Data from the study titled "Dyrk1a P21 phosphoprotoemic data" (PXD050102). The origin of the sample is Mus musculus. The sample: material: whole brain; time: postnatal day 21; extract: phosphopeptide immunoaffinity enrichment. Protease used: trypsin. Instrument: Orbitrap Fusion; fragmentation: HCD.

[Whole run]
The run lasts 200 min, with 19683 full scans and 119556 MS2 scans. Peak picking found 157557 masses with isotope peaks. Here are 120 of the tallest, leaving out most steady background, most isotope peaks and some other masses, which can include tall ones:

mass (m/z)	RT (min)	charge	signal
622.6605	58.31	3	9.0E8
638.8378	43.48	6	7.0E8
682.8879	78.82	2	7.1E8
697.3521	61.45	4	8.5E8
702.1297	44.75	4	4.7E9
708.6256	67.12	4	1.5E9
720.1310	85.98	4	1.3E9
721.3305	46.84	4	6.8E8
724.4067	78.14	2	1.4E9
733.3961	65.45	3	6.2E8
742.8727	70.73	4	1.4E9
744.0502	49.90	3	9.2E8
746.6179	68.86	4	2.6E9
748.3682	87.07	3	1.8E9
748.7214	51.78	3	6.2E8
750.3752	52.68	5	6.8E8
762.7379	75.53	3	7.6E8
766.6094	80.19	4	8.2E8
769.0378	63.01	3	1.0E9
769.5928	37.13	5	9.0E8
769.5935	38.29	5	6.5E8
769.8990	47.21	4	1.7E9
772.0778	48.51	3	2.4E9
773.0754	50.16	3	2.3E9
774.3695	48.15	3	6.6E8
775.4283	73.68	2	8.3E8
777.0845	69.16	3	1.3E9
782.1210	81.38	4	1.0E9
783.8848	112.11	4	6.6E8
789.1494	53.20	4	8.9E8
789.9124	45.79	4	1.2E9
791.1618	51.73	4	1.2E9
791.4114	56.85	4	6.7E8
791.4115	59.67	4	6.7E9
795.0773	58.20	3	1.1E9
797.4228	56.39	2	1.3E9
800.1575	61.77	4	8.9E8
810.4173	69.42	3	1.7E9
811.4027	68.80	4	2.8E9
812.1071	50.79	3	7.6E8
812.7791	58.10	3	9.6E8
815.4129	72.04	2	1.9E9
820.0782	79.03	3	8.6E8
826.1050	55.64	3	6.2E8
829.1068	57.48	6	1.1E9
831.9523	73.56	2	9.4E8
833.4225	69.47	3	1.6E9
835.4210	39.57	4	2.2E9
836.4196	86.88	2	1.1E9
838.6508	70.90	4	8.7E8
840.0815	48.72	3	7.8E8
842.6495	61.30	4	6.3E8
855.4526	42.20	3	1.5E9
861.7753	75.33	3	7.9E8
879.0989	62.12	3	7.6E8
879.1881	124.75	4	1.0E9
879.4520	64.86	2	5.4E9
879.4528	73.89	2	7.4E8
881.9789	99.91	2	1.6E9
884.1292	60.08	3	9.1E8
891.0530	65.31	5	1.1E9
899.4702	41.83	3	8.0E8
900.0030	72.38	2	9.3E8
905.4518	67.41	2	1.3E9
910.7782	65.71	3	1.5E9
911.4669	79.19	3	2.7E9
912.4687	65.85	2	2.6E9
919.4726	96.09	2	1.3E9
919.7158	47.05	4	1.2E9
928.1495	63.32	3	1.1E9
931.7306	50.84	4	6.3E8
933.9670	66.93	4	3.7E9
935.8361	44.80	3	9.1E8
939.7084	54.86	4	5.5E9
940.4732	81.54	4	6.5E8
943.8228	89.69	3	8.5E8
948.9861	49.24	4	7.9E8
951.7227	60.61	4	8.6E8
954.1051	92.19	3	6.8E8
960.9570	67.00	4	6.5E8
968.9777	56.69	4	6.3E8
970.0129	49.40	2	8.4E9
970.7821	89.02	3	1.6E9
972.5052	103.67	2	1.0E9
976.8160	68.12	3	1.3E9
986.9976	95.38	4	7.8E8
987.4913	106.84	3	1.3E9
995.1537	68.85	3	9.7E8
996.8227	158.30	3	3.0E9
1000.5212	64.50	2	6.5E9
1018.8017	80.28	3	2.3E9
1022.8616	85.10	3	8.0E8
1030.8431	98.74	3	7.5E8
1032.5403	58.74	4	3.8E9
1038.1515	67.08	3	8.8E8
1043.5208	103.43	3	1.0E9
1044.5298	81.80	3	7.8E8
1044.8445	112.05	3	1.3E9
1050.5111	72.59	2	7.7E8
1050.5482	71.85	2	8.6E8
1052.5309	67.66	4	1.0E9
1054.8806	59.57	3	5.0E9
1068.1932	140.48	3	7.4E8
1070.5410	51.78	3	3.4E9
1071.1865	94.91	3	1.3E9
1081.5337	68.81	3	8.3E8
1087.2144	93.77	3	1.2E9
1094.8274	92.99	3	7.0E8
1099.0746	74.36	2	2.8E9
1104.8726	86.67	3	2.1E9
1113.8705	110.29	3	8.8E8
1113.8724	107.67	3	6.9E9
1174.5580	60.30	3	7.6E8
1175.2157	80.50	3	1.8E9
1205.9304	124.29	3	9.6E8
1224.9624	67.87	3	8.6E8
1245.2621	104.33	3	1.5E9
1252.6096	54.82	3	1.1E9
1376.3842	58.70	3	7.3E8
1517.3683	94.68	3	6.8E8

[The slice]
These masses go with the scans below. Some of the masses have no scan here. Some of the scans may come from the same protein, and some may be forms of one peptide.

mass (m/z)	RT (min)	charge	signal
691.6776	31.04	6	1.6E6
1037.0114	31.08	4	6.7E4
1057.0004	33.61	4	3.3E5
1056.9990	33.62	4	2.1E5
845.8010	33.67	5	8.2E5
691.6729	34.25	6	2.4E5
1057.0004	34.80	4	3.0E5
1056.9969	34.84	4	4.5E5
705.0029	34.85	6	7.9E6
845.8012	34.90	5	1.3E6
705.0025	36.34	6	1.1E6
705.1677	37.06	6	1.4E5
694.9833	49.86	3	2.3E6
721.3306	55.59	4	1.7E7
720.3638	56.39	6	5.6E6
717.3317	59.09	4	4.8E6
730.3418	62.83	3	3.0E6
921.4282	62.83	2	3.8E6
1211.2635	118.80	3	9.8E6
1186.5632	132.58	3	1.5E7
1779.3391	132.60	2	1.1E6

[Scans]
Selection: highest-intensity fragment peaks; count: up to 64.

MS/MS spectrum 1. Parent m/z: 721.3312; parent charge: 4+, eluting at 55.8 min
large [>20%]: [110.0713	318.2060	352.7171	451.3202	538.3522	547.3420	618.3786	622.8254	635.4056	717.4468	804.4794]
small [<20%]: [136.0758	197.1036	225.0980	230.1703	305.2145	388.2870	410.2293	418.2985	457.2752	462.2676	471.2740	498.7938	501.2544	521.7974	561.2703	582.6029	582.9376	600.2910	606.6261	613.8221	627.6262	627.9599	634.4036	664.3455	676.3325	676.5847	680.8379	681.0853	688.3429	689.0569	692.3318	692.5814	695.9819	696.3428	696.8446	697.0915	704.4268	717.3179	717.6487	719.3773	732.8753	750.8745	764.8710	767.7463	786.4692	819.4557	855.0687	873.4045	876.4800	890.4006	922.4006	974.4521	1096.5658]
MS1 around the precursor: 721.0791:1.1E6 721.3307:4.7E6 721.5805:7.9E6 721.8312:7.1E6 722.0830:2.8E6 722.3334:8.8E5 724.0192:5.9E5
Ranking:
1) [+304.2071]-LEAVSHTSDM[+15.9949]HC[+57.0215]GYGDS[+79.9663]PSK[+304.2071] (0.99)
Matched peaks: 110.0713: immonium H | 136.0758: immonium Y | 197.1036: internal SH-CO | 225.0980: internal SH | 305.2145: cleaved tag | 318.2060: y3^2 | 352.7171: y4-H3PO4^2 | 410.2293: y5-H3PO4^2 | 418.2985: b1 | 451.3202: y1 | 462.2676: b6-H2O^2 | 471.2740: b6^2 | 521.7974: b7^2 | 538.3522: y2 | 547.3420: b2 | 582.6029: b13^3 | 582.9376: b13^3+i | 613.8221: b9-H2O^2 | 618.3786: b3 | 622.8254: b9^2 | 635.4056: y3 | 696.3428: b10^2 | 696.8446: b10^2+i | 704.4268: y4-H3PO4 | 717.4468: b4 | 764.8710: b11^2 | 786.4692: b5-H2O | 804.4794: b5 | 819.4557: y5-H3PO4 | 873.4045: b13^2 | 876.4800: y6-H3PO4 | 922.4006: y14-H3PO4^2 | 974.4521: y6 | 1096.5658: y8-H3PO4

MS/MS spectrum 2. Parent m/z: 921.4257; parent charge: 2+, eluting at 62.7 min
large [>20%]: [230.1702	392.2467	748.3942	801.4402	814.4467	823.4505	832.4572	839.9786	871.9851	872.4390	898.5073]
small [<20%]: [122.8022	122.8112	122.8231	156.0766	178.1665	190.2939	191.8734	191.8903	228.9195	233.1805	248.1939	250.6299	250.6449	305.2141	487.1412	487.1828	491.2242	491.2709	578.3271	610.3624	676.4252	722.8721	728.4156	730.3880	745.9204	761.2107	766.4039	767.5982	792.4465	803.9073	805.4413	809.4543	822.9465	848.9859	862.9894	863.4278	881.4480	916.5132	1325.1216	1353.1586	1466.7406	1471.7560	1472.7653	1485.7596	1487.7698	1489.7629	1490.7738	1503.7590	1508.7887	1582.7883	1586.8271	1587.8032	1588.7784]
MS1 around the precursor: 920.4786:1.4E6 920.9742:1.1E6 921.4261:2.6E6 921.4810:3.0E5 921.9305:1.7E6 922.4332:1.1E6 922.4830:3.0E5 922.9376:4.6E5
Ranking:
1) [+304.2071]-SWTS[+79.9663]PK[+304.2071]S[+79.9663]SGH (0.20)
2) [+304.2071]-SWTS[+79.9663]PK[+304.2071]SS[+79.9663]GH (0.10)
3) anything else (0.70)
Matched peaks, taking the likeliest candidate: 156.0766: y1 | 305.2141: cleaved tag | 392.2467: b1 | 578.3271: b2 | 722.8721: b7-H3PO4^2 | 748.3942: b4-H3PO4 | 766.4039: b8-H3PO4^2 | 801.4402: y5-H3PO4 | 872.4390: p-H3PO4^2 | 898.5073: y6-H3PO4 | 1588.7784: b9-H3PO4

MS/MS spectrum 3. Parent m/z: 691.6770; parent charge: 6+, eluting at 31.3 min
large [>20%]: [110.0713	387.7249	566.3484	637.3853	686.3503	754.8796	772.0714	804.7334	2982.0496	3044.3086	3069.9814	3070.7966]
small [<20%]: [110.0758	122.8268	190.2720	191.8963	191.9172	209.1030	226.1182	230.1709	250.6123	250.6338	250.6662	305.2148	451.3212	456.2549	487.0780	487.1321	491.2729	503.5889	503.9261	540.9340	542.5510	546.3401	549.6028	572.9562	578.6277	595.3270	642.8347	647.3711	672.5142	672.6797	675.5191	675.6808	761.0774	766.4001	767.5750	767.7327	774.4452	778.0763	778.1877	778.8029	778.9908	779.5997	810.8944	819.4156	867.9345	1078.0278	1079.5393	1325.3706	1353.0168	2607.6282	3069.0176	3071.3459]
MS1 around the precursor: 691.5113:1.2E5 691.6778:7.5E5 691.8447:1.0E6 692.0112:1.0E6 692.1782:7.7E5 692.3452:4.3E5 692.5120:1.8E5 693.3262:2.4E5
Ranking:
1) [+304.2071]-K[+304.2071]GS[+79.9663]LDSDNDDEK[+304.2071]DPQHSSNATHHADK[+304.2071] (0.98)
Matched peaks: 110.0713: immonium H | 209.1030: internal HA | 226.1182: internal PQ | 305.2148: cleaved tag | 387.7249: y4^2 | 451.3212: y1 | 456.2549: y5^2 | 503.5889: y11^3 | 503.9261: y11^3+i | 546.3401: b5-H3PO4^2 | 566.3484: y2 | 578.6277: y13^3 | 595.3270: b5^2 | 637.3853: y3 | 642.8347: y9^2 | 647.3711: b7-H3PO4^2 | 686.3503: y10^2 | 754.8796: y11^2 | 761.0774: y15^3 | 774.4452: y4 | 804.7334: b13^3 | 810.8944: b9^2 | 819.4156: b10-H3PO4^2

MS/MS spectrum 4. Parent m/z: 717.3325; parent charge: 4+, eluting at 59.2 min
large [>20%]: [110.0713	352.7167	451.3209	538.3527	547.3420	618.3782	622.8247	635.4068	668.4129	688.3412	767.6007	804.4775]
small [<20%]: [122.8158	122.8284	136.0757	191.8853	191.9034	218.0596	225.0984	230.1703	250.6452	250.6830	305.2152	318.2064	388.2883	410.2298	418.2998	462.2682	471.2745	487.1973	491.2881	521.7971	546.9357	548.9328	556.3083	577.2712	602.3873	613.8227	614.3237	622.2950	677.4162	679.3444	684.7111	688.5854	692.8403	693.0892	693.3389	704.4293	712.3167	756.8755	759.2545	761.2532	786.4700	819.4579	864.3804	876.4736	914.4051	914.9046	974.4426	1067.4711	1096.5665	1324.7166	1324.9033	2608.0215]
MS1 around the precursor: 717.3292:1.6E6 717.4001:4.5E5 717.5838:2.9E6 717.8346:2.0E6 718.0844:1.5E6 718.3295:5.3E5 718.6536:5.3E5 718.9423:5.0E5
Relative to scan 1, the neutral mass is about 15.99 Da lighter. Recurring here: scan 1's b5, b6^2, b7^2, b9^2, y1, y2, y3 and y3^2. Moved by the same mass, divided by the ion's charge: that scan's b10^2 to 688.3412, b11^2 to 756.8755, b13^3 to 577.2712.
Ranking:
1) [+304.2071]-LEAVSHTSDMHC[+57.0215]GYGDS[+79.9663]PSK[+304.2071] (0.99)
Matched peaks: 110.0713: immonium H | 136.0757: immonium Y | 218.0596: internal C[+57.0215]G | 225.0984: internal SH | 305.2152: cleaved tag | 318.2064: y3^2 | 352.7167: y4-H3PO4^2 | 410.2298: y5-H3PO4^2 | 418.2998: b1 | 451.3209: y1 | 462.2682: b6-H2O^2 | 471.2745: b6^2 | 521.7971: b7^2 | 538.3527: y2 | 547.3420: b2 | 556.3083: b8-H2O^2 | 577.2712: b13^3 | 613.8227: b9-H2O^2 | 614.3237: b9-H2O^2+i | 618.3782: b3 | 622.8247: b9^2 | 635.4068: y3 | 679.3444: b10-H2O^2 | 688.3412: b10^2 | 692.8403: p-H3PO4^4 | 693.0892: p-H3PO4^4+i | 693.3389: p-H3PO4^4+2i | 704.4293: y4-H3PO4 | 756.8755: b11^2 | 786.4700: b5-H2O | 804.4775: b5 | 819.4579: y5-H3PO4 | 876.4736: y6-H3PO4 | 914.4051: y14-H3PO4^2 | 914.9046: y14-H3PO4^2+i | 1067.4711: b17-H3PO4^2 | 1096.5665: y8-H3PO4

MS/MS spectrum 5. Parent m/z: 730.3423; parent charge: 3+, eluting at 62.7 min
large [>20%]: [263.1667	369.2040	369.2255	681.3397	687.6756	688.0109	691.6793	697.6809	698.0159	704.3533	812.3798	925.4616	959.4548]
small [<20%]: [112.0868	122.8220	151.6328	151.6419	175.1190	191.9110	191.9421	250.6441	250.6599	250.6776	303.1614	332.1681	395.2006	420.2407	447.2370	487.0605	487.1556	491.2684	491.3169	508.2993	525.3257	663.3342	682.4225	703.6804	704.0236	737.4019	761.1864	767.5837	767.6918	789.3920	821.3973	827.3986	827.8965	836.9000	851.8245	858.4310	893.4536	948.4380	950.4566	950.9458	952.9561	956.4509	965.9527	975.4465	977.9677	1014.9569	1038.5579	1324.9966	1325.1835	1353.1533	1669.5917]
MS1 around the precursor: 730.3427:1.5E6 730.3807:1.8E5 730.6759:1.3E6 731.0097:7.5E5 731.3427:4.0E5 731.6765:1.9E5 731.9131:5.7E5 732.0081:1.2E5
Ranking:
1) [+304.2071]-DSSSMLLC[+57.0215]SS[+79.9663]PDRPPR (0.85)
2) [+304.2071]-DSSSMLLC[+57.0215]S[+79.9663]SPDRPPR (0.15)
Matched peaks, taking the likeliest candidate: 112.0868: immonium R-NH3 | 175.1190: y1 | 263.1667: y4^2 | 369.2040: y6^2 | 369.2255: y3 | 420.2407: b1 | 447.2370: y8-H3PO4^2 | 508.2993: y4-NH3 | 525.3257: y4 | 663.3342: b4-H2O | 681.3397: b4 | 697.6809: p-H3PO4^3 | 698.0159: p-H3PO4^3+i | 737.4019: y6 | 812.3798: b5 | 893.4536: y8-H3PO4 | 925.4616: b6 | 1038.5579: b7

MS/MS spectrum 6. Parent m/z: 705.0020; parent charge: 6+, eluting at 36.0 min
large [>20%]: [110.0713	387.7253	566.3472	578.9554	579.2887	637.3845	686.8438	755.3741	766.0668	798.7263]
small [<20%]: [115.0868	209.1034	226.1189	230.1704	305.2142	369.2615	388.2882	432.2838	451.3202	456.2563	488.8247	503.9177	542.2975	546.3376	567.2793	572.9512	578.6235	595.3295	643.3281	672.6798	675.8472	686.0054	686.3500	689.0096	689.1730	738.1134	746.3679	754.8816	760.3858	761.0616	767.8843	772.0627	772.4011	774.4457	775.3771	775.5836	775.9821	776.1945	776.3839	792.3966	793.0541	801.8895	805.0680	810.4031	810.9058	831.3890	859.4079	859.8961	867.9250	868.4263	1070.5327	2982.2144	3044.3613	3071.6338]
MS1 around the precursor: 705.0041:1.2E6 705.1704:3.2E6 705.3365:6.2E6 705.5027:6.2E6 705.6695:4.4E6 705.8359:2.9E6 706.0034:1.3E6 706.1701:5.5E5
Compared with scan 3, the neutral mass is about 79.95 Da heavier. Shared peaks include scan 3's y3, y4, y4^2, y5^2, y10^2, y11^2, y13^3 and y15^3. Moved by the same mass, divided by the ion's charge: scan 3's b13^3 to 831.3890.
Ranking:
1) [+304.2071]-K[+304.2071]GS[+79.9663]LDS[+79.9663]DNDDEK[+304.2071]DPQHSSNATHHADK[+304.2071] (0.99)
Matched peaks: 110.0713: immonium H | 209.1034: internal HA | 226.1189: internal PQ | 305.2142: cleaved tag | 369.2615: b1^2 | 387.7253: y4^2 | 432.2838: b3-H3PO4^2 | 451.3202: y1 | 456.2563: y5^2 | 488.8247: b4-H3PO4^2 | 542.2975: y7^2 | 546.3376: b5-H3PO4^2 | 566.3472: y2 | 578.6235: y13^3 | 595.3295: b5^2 | 637.3845: y3 | 686.3500: y10^2 | 746.3679: y11-NH3^2 | 754.8816: y11^2 | 761.0616: y15^3 | 774.4457: y4 | 801.8895: b9-H3PO4^2 | 810.4031: y12-NH3^2 | 810.9058: y12-NH3^2+i | 831.3890: b13^3 | 859.4079: b10-H3PO4^2

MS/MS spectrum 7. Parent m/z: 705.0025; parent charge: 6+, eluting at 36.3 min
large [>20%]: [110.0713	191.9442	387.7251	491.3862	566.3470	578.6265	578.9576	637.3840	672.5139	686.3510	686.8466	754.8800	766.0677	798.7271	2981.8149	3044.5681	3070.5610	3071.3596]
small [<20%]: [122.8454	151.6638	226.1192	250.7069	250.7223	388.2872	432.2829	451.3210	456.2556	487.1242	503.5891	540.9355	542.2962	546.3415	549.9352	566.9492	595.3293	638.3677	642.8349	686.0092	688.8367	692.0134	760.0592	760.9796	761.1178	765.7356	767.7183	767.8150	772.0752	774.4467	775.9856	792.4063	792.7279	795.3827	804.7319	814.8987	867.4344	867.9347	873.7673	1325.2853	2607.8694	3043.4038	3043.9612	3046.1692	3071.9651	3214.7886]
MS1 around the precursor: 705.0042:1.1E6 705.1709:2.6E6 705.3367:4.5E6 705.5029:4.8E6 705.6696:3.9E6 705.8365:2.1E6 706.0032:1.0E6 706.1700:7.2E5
Same precursor as scan 6 and at about the same time. The peaks in common include scan 6's y3, y4, y4^2, y5^2, y7^2, y10^2, y11^2 and y13^3.
Ranking:
1) [+304.2071]-K[+304.2071]GS[+79.9663]LDS[+79.9663]DNDDEK[+304.2071]DPQHSSNATHHADK[+304.2071] (0.90)
Matched peaks: 110.0713: immonium H | 387.7251: y4^2 | 432.2829: b3-H3PO4^2 | 451.3210: y1 | 456.2556: y5^2 | 503.5891: y11^3 | 542.2962: y7^2 | 546.3415: b5-H3PO4^2 | 566.3470: y2 | 578.6265: y13^3 | 595.3293: b5^2 | 637.3840: y3 | 642.8349: y9^2 | 686.3510: y10^2 | 686.8466: y10^2+i | 754.8800: y11^2 | 774.4467: y4 | 792.4063: internal DDEK[+304.2071] | 867.4344: y13^2 | 867.9347: y13^2+i

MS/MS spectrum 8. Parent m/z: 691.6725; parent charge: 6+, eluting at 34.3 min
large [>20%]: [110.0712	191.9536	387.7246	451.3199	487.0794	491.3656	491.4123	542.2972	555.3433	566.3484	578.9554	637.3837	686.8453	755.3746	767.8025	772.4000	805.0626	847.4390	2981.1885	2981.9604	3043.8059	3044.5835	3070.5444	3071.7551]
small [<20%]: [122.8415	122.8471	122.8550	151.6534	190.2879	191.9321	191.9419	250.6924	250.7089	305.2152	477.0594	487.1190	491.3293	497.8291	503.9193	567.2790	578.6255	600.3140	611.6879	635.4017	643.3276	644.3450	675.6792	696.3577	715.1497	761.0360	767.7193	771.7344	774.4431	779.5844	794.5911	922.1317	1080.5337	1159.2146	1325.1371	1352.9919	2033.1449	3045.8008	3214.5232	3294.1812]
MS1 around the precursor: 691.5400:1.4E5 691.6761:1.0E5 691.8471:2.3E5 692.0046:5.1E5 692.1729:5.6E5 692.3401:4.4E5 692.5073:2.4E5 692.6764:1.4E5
Same precursor as scan 3, but 3 min later. A modification may sit on another residue here, which would move the fragments between the two sites. Recurring here: scan 3's y1, y2, y3, y4, y4^2 and y13^3.
Ranking:
1) [+304.2071]-K[+304.2071]GSLDS[+79.9663]DNDDEK[+304.2071]DPQHSSNATHHADK[+304.2071] (0.80)
2) anything else (0.20)
Matched peaks: 110.0712: immonium H | 305.2152: cleaved tag | 387.7246: y4^2 | 451.3199: y1 | 497.8291: b4^2 | 542.2972: y7^2 | 555.3433: b5^2 | 566.3484: y2 | 578.6255: y13^3 | 637.3837: y3 | 696.3577: b7^2 | 774.4431: y4

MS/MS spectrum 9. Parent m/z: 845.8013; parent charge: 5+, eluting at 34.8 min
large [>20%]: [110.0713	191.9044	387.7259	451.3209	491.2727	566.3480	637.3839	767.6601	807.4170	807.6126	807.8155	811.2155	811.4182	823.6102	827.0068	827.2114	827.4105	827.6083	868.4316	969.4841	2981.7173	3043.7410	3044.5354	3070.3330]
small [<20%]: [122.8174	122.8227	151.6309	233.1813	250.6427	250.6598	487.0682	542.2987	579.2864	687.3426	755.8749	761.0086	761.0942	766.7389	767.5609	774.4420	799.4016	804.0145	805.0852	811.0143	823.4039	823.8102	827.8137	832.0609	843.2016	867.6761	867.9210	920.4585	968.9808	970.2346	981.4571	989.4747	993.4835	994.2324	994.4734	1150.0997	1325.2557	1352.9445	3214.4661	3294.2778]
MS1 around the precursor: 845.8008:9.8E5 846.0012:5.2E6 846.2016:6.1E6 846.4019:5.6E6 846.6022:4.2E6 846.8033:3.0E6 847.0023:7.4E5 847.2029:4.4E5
Ranking:
1) [+304.2071]-K[+304.2071]GS[+79.9663]LDS[+79.9663]DNDDEK[+304.2071]DPQHSSNATHHADK[+304.2071] (0.40)
2) anything else (0.60)
Matched peaks: 110.0713: immonium H | 387.7259: y4^2 | 451.3209: y1 | 542.2987: y7^2 | 566.3480: y2 | 637.3839: y3 | 774.4420: y4

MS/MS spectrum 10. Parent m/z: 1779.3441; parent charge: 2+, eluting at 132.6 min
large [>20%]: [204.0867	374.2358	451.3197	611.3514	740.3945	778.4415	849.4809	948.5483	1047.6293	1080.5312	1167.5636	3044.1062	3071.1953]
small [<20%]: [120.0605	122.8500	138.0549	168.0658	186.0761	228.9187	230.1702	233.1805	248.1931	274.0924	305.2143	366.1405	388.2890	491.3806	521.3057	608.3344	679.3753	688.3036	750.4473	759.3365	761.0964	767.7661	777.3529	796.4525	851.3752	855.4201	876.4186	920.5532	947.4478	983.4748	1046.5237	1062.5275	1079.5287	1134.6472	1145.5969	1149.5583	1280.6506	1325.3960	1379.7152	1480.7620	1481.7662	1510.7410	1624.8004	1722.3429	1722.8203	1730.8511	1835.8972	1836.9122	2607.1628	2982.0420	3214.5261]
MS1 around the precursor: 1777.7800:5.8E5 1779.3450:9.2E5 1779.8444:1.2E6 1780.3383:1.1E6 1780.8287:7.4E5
Ranking:
1) [+304.2071]-S[+79.9663]FSAVAVVSSC[+57.0215]ENPEETVLSPQDEC[+57.0215]K[+304.2071] (0.98)
Matched peaks: 305.2143: cleaved tag | 451.3197: y1 | 521.3057: b2-H3PO4 | 608.3344: b3-H3PO4 | 611.3514: y2 | 679.3753: b4-H3PO4 | 688.3036: b3-H2O | 740.3945: y3 | 759.3365: b4-H2O | 777.3529: b4 | 778.4415: b5-H3PO4 | 849.4809: b6-H3PO4 | 855.4201: y4 | 876.4186: b5 | 947.4478: b6 | 948.5483: b7-H3PO4 | 983.4748: y5 | 1046.5237: b7 | 1062.5275: y6-H2O | 1080.5312: y6 | 1134.6472: b9-H3PO4 | 1145.5969: b8 | 1149.5583: y7-H2O | 1167.5636: y7 | 1280.6506: y8 | 1379.7152: y9 | 1480.7620: y10 | 1481.7662: y10+i | 1510.7410: b12-H3PO4 | 1624.8004: b13-H3PO4 | 1835.8972: y13 | 1836.9122: y13+i

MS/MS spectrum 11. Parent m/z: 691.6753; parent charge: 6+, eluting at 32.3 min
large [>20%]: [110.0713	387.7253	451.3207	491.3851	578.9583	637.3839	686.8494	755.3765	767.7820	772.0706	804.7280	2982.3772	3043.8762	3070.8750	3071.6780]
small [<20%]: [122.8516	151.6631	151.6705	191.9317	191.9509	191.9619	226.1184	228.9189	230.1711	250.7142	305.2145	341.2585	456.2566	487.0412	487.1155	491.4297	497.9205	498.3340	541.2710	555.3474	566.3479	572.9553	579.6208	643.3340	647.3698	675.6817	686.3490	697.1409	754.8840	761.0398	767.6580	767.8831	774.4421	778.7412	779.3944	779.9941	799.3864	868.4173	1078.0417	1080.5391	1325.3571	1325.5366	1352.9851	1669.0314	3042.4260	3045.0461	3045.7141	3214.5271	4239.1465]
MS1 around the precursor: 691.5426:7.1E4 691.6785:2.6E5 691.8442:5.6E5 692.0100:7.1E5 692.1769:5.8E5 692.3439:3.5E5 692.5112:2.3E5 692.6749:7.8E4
The same precursor as scan 3. A modification may sit on another residue here, which would move the fragments between the two sites. The peaks in common include scan 3's y1, y2, y3, y4, y4^2, y5^2, y10^2 and y11^2.
Ranking:
1) [+304.2071]-K[+304.2071]GSLDS[+79.9663]DNDDEK[+304.2071]DPQHSSNATHHADK[+304.2071] (0.85)
2) [+304.2071]-K[+304.2071]GS[+79.9663]LDSDNDDEK[+304.2071]DPQHSSNATHHADK[+304.2071] (0.05)
Matched peaks, taking the likeliest candidate: 110.0713: immonium H | 305.2145: cleaved tag | 387.7253: y4^2 | 451.3207: y1 | 456.2566: y5^2 | 555.3474: b5^2 | 566.3479: y2 | 637.3839: y3 | 647.3698: b7-H3PO4^2 | 686.3490: y10^2 | 754.8840: y11^2 | 774.4421: y4 | 804.7280: b13^3 | 868.4173: b10^2

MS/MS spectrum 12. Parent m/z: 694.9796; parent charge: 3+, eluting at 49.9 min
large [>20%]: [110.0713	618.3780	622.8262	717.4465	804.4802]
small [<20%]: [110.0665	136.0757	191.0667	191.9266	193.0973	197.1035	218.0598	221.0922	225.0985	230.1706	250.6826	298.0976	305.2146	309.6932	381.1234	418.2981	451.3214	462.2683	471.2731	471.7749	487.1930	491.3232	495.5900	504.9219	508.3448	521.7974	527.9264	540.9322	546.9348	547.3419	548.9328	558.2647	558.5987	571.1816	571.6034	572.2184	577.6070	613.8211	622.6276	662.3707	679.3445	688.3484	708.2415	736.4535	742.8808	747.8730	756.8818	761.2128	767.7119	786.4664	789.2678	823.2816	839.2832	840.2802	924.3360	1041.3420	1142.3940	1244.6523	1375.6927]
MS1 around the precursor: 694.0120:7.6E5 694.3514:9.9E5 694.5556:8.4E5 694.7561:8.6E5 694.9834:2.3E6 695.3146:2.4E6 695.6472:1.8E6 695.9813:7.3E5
Compared with scan 4, the neutral mass is about 783.38 Da lighter. Shared peaks include scan 4's b2, b3, b5, b6^2, b7^2, b9^2, b10^2 and b11^2.
Ranking:
1) [+304.2071]-LEAVSHTSDMHC[+57.0215]GYGD (0.99)
Matched peaks: 110.0713: immonium H | 136.0757: immonium Y | 191.0667: y2 | 193.0973: internal GY-CO | 197.1035: internal SH-CO | 218.0598: internal C[+57.0215]G | 221.0922: internal GY | 225.0985: internal SH | 298.0976: internal HC[+57.0215] | 305.2146: cleaved tag | 381.1234: internal C[+57.0215]GY | 418.2981: b1 | 462.2683: b6-H2O^2 | 471.2731: b6^2 | 471.7749: b6^2+i | 521.7974: b7^2 | 547.3419: b2 | 571.1816: y5 | 613.8211: b9-H2O^2 | 618.3780: b3 | 622.8262: b9^2 | 679.3445: b10-H2O^2 | 688.3484: b10^2 | 708.2415: y6 | 717.4465: b4 | 747.8730: b11-H2O^2 | 756.8818: b11^2 | 786.4664: b5-H2O | 804.4802: b5 | 839.2832: y7 | 840.2802: y7+i | 1041.3420: y9 | 1142.3940: y10 | 1244.6523: b9 | 1375.6927: b10

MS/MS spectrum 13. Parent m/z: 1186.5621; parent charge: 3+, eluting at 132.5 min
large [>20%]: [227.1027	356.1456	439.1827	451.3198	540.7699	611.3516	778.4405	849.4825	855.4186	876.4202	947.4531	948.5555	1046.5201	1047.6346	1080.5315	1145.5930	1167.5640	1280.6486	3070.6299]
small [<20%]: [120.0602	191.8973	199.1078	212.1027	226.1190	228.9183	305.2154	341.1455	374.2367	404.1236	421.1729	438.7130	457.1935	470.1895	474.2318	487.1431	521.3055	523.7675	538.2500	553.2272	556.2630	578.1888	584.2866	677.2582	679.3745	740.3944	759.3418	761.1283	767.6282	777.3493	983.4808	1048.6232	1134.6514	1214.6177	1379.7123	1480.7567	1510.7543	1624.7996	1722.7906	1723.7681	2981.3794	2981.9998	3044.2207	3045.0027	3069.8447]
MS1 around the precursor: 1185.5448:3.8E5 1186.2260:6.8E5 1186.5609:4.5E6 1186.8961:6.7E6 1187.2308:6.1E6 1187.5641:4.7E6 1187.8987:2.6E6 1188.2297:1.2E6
The same neutral mass as scan 10, at another charge and at about the same time. Recurring here: that scan's y3, y4, y5, y6, y7, y8, y9 and y10.
Ranking:
1) [+304.2071]-S[+79.9663]FSAVAVVSSC[+57.0215]ENPEETVLSPQDEC[+57.0215]K[+304.2071] (0.95)
Matched peaks: 199.1078: internal PE-CO | 212.1027: internal NP | 226.1190: internal PQ | 227.1027: internal PE | 305.2154: cleaved tag | 341.1455: internal ENP | 356.1456: internal PEE | 404.1236: internal C[+57.0215]EN | 451.3198: y1 | 457.1935: internal PEET | 470.1895: internal ENPE | 521.3055: b2-H3PO4 | 540.7699: y6^2 | 556.2630: internal PEETV | 584.2866: y7^2 | 611.3516: y2 | 679.3745: b4-H3PO4 | 740.3944: y3 | 759.3418: b4-H2O | 777.3493: b4 | 778.4405: b5-H3PO4 | 849.4825: b6-H3PO4 | 855.4186: y4 | 876.4202: b5 | 947.4531: b6 | 948.5555: b7-H3PO4 | 983.4808: y5 | 1046.5201: b7 | 1080.5315: y6 | 1134.6514: b9-H3PO4 | 1145.5930: b8 | 1167.5640: y7 | 1214.6177: b9-H2O | 1280.6486: y8 | 1379.7123: y9 | 1480.7567: y10 | 1510.7543: b12-H3PO4 | 1624.7996: b13-H3PO4

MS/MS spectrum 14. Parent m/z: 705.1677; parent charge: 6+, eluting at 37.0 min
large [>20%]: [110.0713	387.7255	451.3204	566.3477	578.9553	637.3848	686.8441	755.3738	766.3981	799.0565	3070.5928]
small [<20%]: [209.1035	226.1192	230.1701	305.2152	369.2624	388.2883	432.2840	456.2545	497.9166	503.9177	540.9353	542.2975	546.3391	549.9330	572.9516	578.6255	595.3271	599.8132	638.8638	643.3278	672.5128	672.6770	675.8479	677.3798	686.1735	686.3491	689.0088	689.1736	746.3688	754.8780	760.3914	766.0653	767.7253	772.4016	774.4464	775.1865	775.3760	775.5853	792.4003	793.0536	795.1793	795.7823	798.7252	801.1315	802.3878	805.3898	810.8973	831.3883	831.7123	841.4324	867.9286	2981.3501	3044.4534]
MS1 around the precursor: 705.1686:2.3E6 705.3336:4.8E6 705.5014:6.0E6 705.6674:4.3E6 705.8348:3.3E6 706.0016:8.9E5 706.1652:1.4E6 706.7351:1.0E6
Against scan 7, the neutral mass is about 0.99 Da heavier. The peaks in common include scan 7's b5^2, y1, y2, y3, y4, y4^2, y5^2 and y7^2. Shifted by that mass, divided by the ion's charge: scan 7's y9^2 to 643.3278.
Ranking:
1) [+304.2071]-K[+304.2071]GS[+79.9663]LDSDNDDEK[+304.2071]DPQHS[+79.9663]SN[+0.9840]ATHHADK[+304.2071] (0.85)
2) anything else (0.15)
Matched peaks: 110.0713: immonium H | 209.1035: internal HA | 226.1192: internal PQ | 305.2152: cleaved tag | 369.2624: b1^2 | 387.7255: y4^2 | 432.2840: b3-H3PO4^2 | 451.3204: y1 | 456.2545: y5^2 | 542.2975: y7^2 | 546.3391: b5-H3PO4^2 | 566.3477: y2 | 595.3271: b5^2 | 599.8132: y8^2 | 637.3848: y3 | 643.3278: y9^2 | 677.3798: internal DEK[+304.2071] | 746.3688: y11-H3PO4^2 | 774.4464: y4 | 810.8973: b9^2

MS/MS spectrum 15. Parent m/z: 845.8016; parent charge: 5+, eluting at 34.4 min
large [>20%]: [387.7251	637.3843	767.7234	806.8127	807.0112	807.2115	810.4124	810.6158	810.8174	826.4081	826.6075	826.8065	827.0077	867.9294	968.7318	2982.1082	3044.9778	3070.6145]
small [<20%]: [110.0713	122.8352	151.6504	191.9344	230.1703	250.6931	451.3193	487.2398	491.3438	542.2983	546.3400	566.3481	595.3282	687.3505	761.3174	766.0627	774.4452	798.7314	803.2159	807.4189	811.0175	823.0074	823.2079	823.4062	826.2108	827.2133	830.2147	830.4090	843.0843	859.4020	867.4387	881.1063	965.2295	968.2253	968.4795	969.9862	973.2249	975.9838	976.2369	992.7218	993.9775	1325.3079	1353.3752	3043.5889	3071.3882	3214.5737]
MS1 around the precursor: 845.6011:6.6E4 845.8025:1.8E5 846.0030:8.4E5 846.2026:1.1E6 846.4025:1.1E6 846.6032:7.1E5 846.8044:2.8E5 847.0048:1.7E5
The same neutral mass as scan 7, in a different charge state, but 2 min earlier. Recurring here: scan 7's b5^2, y1, y2, y3, y4, y4^2, y7^2 and y13^2.
Ranking:
1) [+304.2071]-K[+304.2071]GS[+79.9663]LDS[+79.9663]DNDDEK[+304.2071]DPQHSSNATHHADK[+304.2071] (0.90)
Matched peaks: 110.0713: immonium H | 387.7251: y4^2 | 451.3193: y1 | 542.2983: y7^2 | 546.3400: b5-H3PO4^2 | 566.3481: y2 | 595.3282: b5^2 | 637.3843: y3 | 687.3505: b7-H3PO4^2 | 774.4452: y4 | 826.2108: p-H3PO4^5 | 826.4081: p-H3PO4^5+i | 826.6075: p-H3PO4^5+2i | 826.8065: p-H3PO4^5+3i | 859.4020: b10-H3PO4^2 | 867.4387: y13^2

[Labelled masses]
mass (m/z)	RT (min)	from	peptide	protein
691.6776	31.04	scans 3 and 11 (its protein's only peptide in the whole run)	[+304.2071]-K[+304.2071]GS[+79.9663]LDSDNDDEK[+304.2071]DPQHSSNATHHADK[+304.2071]	Slc4a4 (rests on one peptide)
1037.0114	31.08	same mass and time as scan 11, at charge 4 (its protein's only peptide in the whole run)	[+304.2071]-K[+304.2071]GSLDS[+79.9663]DNDDEK[+304.2071]DPQHSSNATHHADK[+304.2071] (site uncertain)	Slc4a4 (rests on one peptide)
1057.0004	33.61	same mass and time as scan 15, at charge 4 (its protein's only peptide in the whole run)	[+304.2071]-K[+304.2071]GS[+79.9663]LDS[+79.9663]DNDDEK[+304.2071]DPQHSSNATHHADK[+304.2071]	Slc4a4 (rests on one peptide)
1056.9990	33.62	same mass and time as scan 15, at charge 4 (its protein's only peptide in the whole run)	[+304.2071]-K[+304.2071]GS[+79.9663]LDS[+79.9663]DNDDEK[+304.2071]DPQHSSNATHHADK[+304.2071]	Slc4a4 (rests on one peptide)
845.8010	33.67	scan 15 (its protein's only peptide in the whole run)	[+304.2071]-K[+304.2071]GS[+79.9663]LDS[+79.9663]DNDDEK[+304.2071]DPQHSSNATHHADK[+304.2071]	Slc4a4 (rests on one peptide)
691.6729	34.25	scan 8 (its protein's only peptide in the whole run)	[+304.2071]-K[+304.2071]GSLDS[+79.9663]DNDDEK[+304.2071]DPQHSSNATHHADK[+304.2071] (uncertain)	Slc4a4, if the peptide is right (rests on one peptide)
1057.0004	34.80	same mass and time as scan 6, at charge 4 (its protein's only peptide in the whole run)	[+304.2071]-K[+304.2071]GS[+79.9663]LDS[+79.9663]DNDDEK[+304.2071]DPQHSSNATHHADK[+304.2071]	Slc4a4 (rests on one peptide)
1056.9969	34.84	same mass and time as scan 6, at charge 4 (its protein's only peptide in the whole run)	[+304.2071]-K[+304.2071]GS[+79.9663]LDS[+79.9663]DNDDEK[+304.2071]DPQHSSNATHHADK[+304.2071]	Slc4a4 (rests on one peptide)
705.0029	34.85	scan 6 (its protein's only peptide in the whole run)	[+304.2071]-K[+304.2071]GS[+79.9663]LDS[+79.9663]DNDDEK[+304.2071]DPQHSSNATHHADK[+304.2071]	Slc4a4 (rests on one peptide)
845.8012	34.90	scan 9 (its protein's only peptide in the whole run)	[+304.2071]-K[+304.2071]GS[+79.9663]LDS[+79.9663]DNDDEK[+304.2071]DPQHSSNATHHADK[+304.2071] (only a guess)	Slc4a4, if the peptide is right (rests on one peptide)
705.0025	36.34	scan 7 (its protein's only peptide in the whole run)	[+304.2071]-K[+304.2071]GS[+79.9663]LDS[+79.9663]DNDDEK[+304.2071]DPQHSSNATHHADK[+304.2071]	Slc4a4 (rests on one peptide)
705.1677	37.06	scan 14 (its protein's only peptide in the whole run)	[+304.2071]-K[+304.2071]GS[+79.9663]LDSDNDDEK[+304.2071]DPQHS[+79.9663]SN[+0.9840]ATHHADK[+304.2071]	Slc4a4 (rests on one peptide)
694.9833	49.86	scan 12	[+304.2071]-LEAVSHTSDMHC[+57.0215]GYGD	Cap1
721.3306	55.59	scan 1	[+304.2071]-LEAVSHTSDM[+15.9949]HC[+57.0215]GYGDS[+79.9663]PSK[+304.2071]	Cap1
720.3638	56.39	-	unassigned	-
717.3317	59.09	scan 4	[+304.2071]-LEAVSHTSDMHC[+57.0215]GYGDS[+79.9663]PSK[+304.2071]	Cap1
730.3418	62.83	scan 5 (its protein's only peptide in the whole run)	[+304.2071]-DSSSMLLC[+57.0215]SS[+79.9663]PDRPPR (site uncertain)	Prrt4 (rests on one peptide)
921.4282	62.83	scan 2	[+304.2071]-SWTS[+79.9663]PK[+304.2071]S[+79.9663]SGH (only a guess)	Srsf10, if the peptide is right
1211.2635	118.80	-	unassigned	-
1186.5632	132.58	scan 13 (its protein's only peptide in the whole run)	[+304.2071]-S[+79.9663]FSAVAVVSSC[+57.0215]ENPEETVLSPQDEC[+57.0215]K[+304.2071]	Kcnj16 (rests on one peptide)
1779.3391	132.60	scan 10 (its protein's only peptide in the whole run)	[+304.2071]-S[+79.9663]FSAVAVVSSC[+57.0215]ENPEETVLSPQDEC[+57.0215]K[+304.2071]	Kcnj16 (rests on one peptide)

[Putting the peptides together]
- Scans 1, 4 and 12: 2 peptides of Adenylyl cyclase-associated protein 1 (Cap1, P40124). These scans cover residues 18-37 of its 474 residues.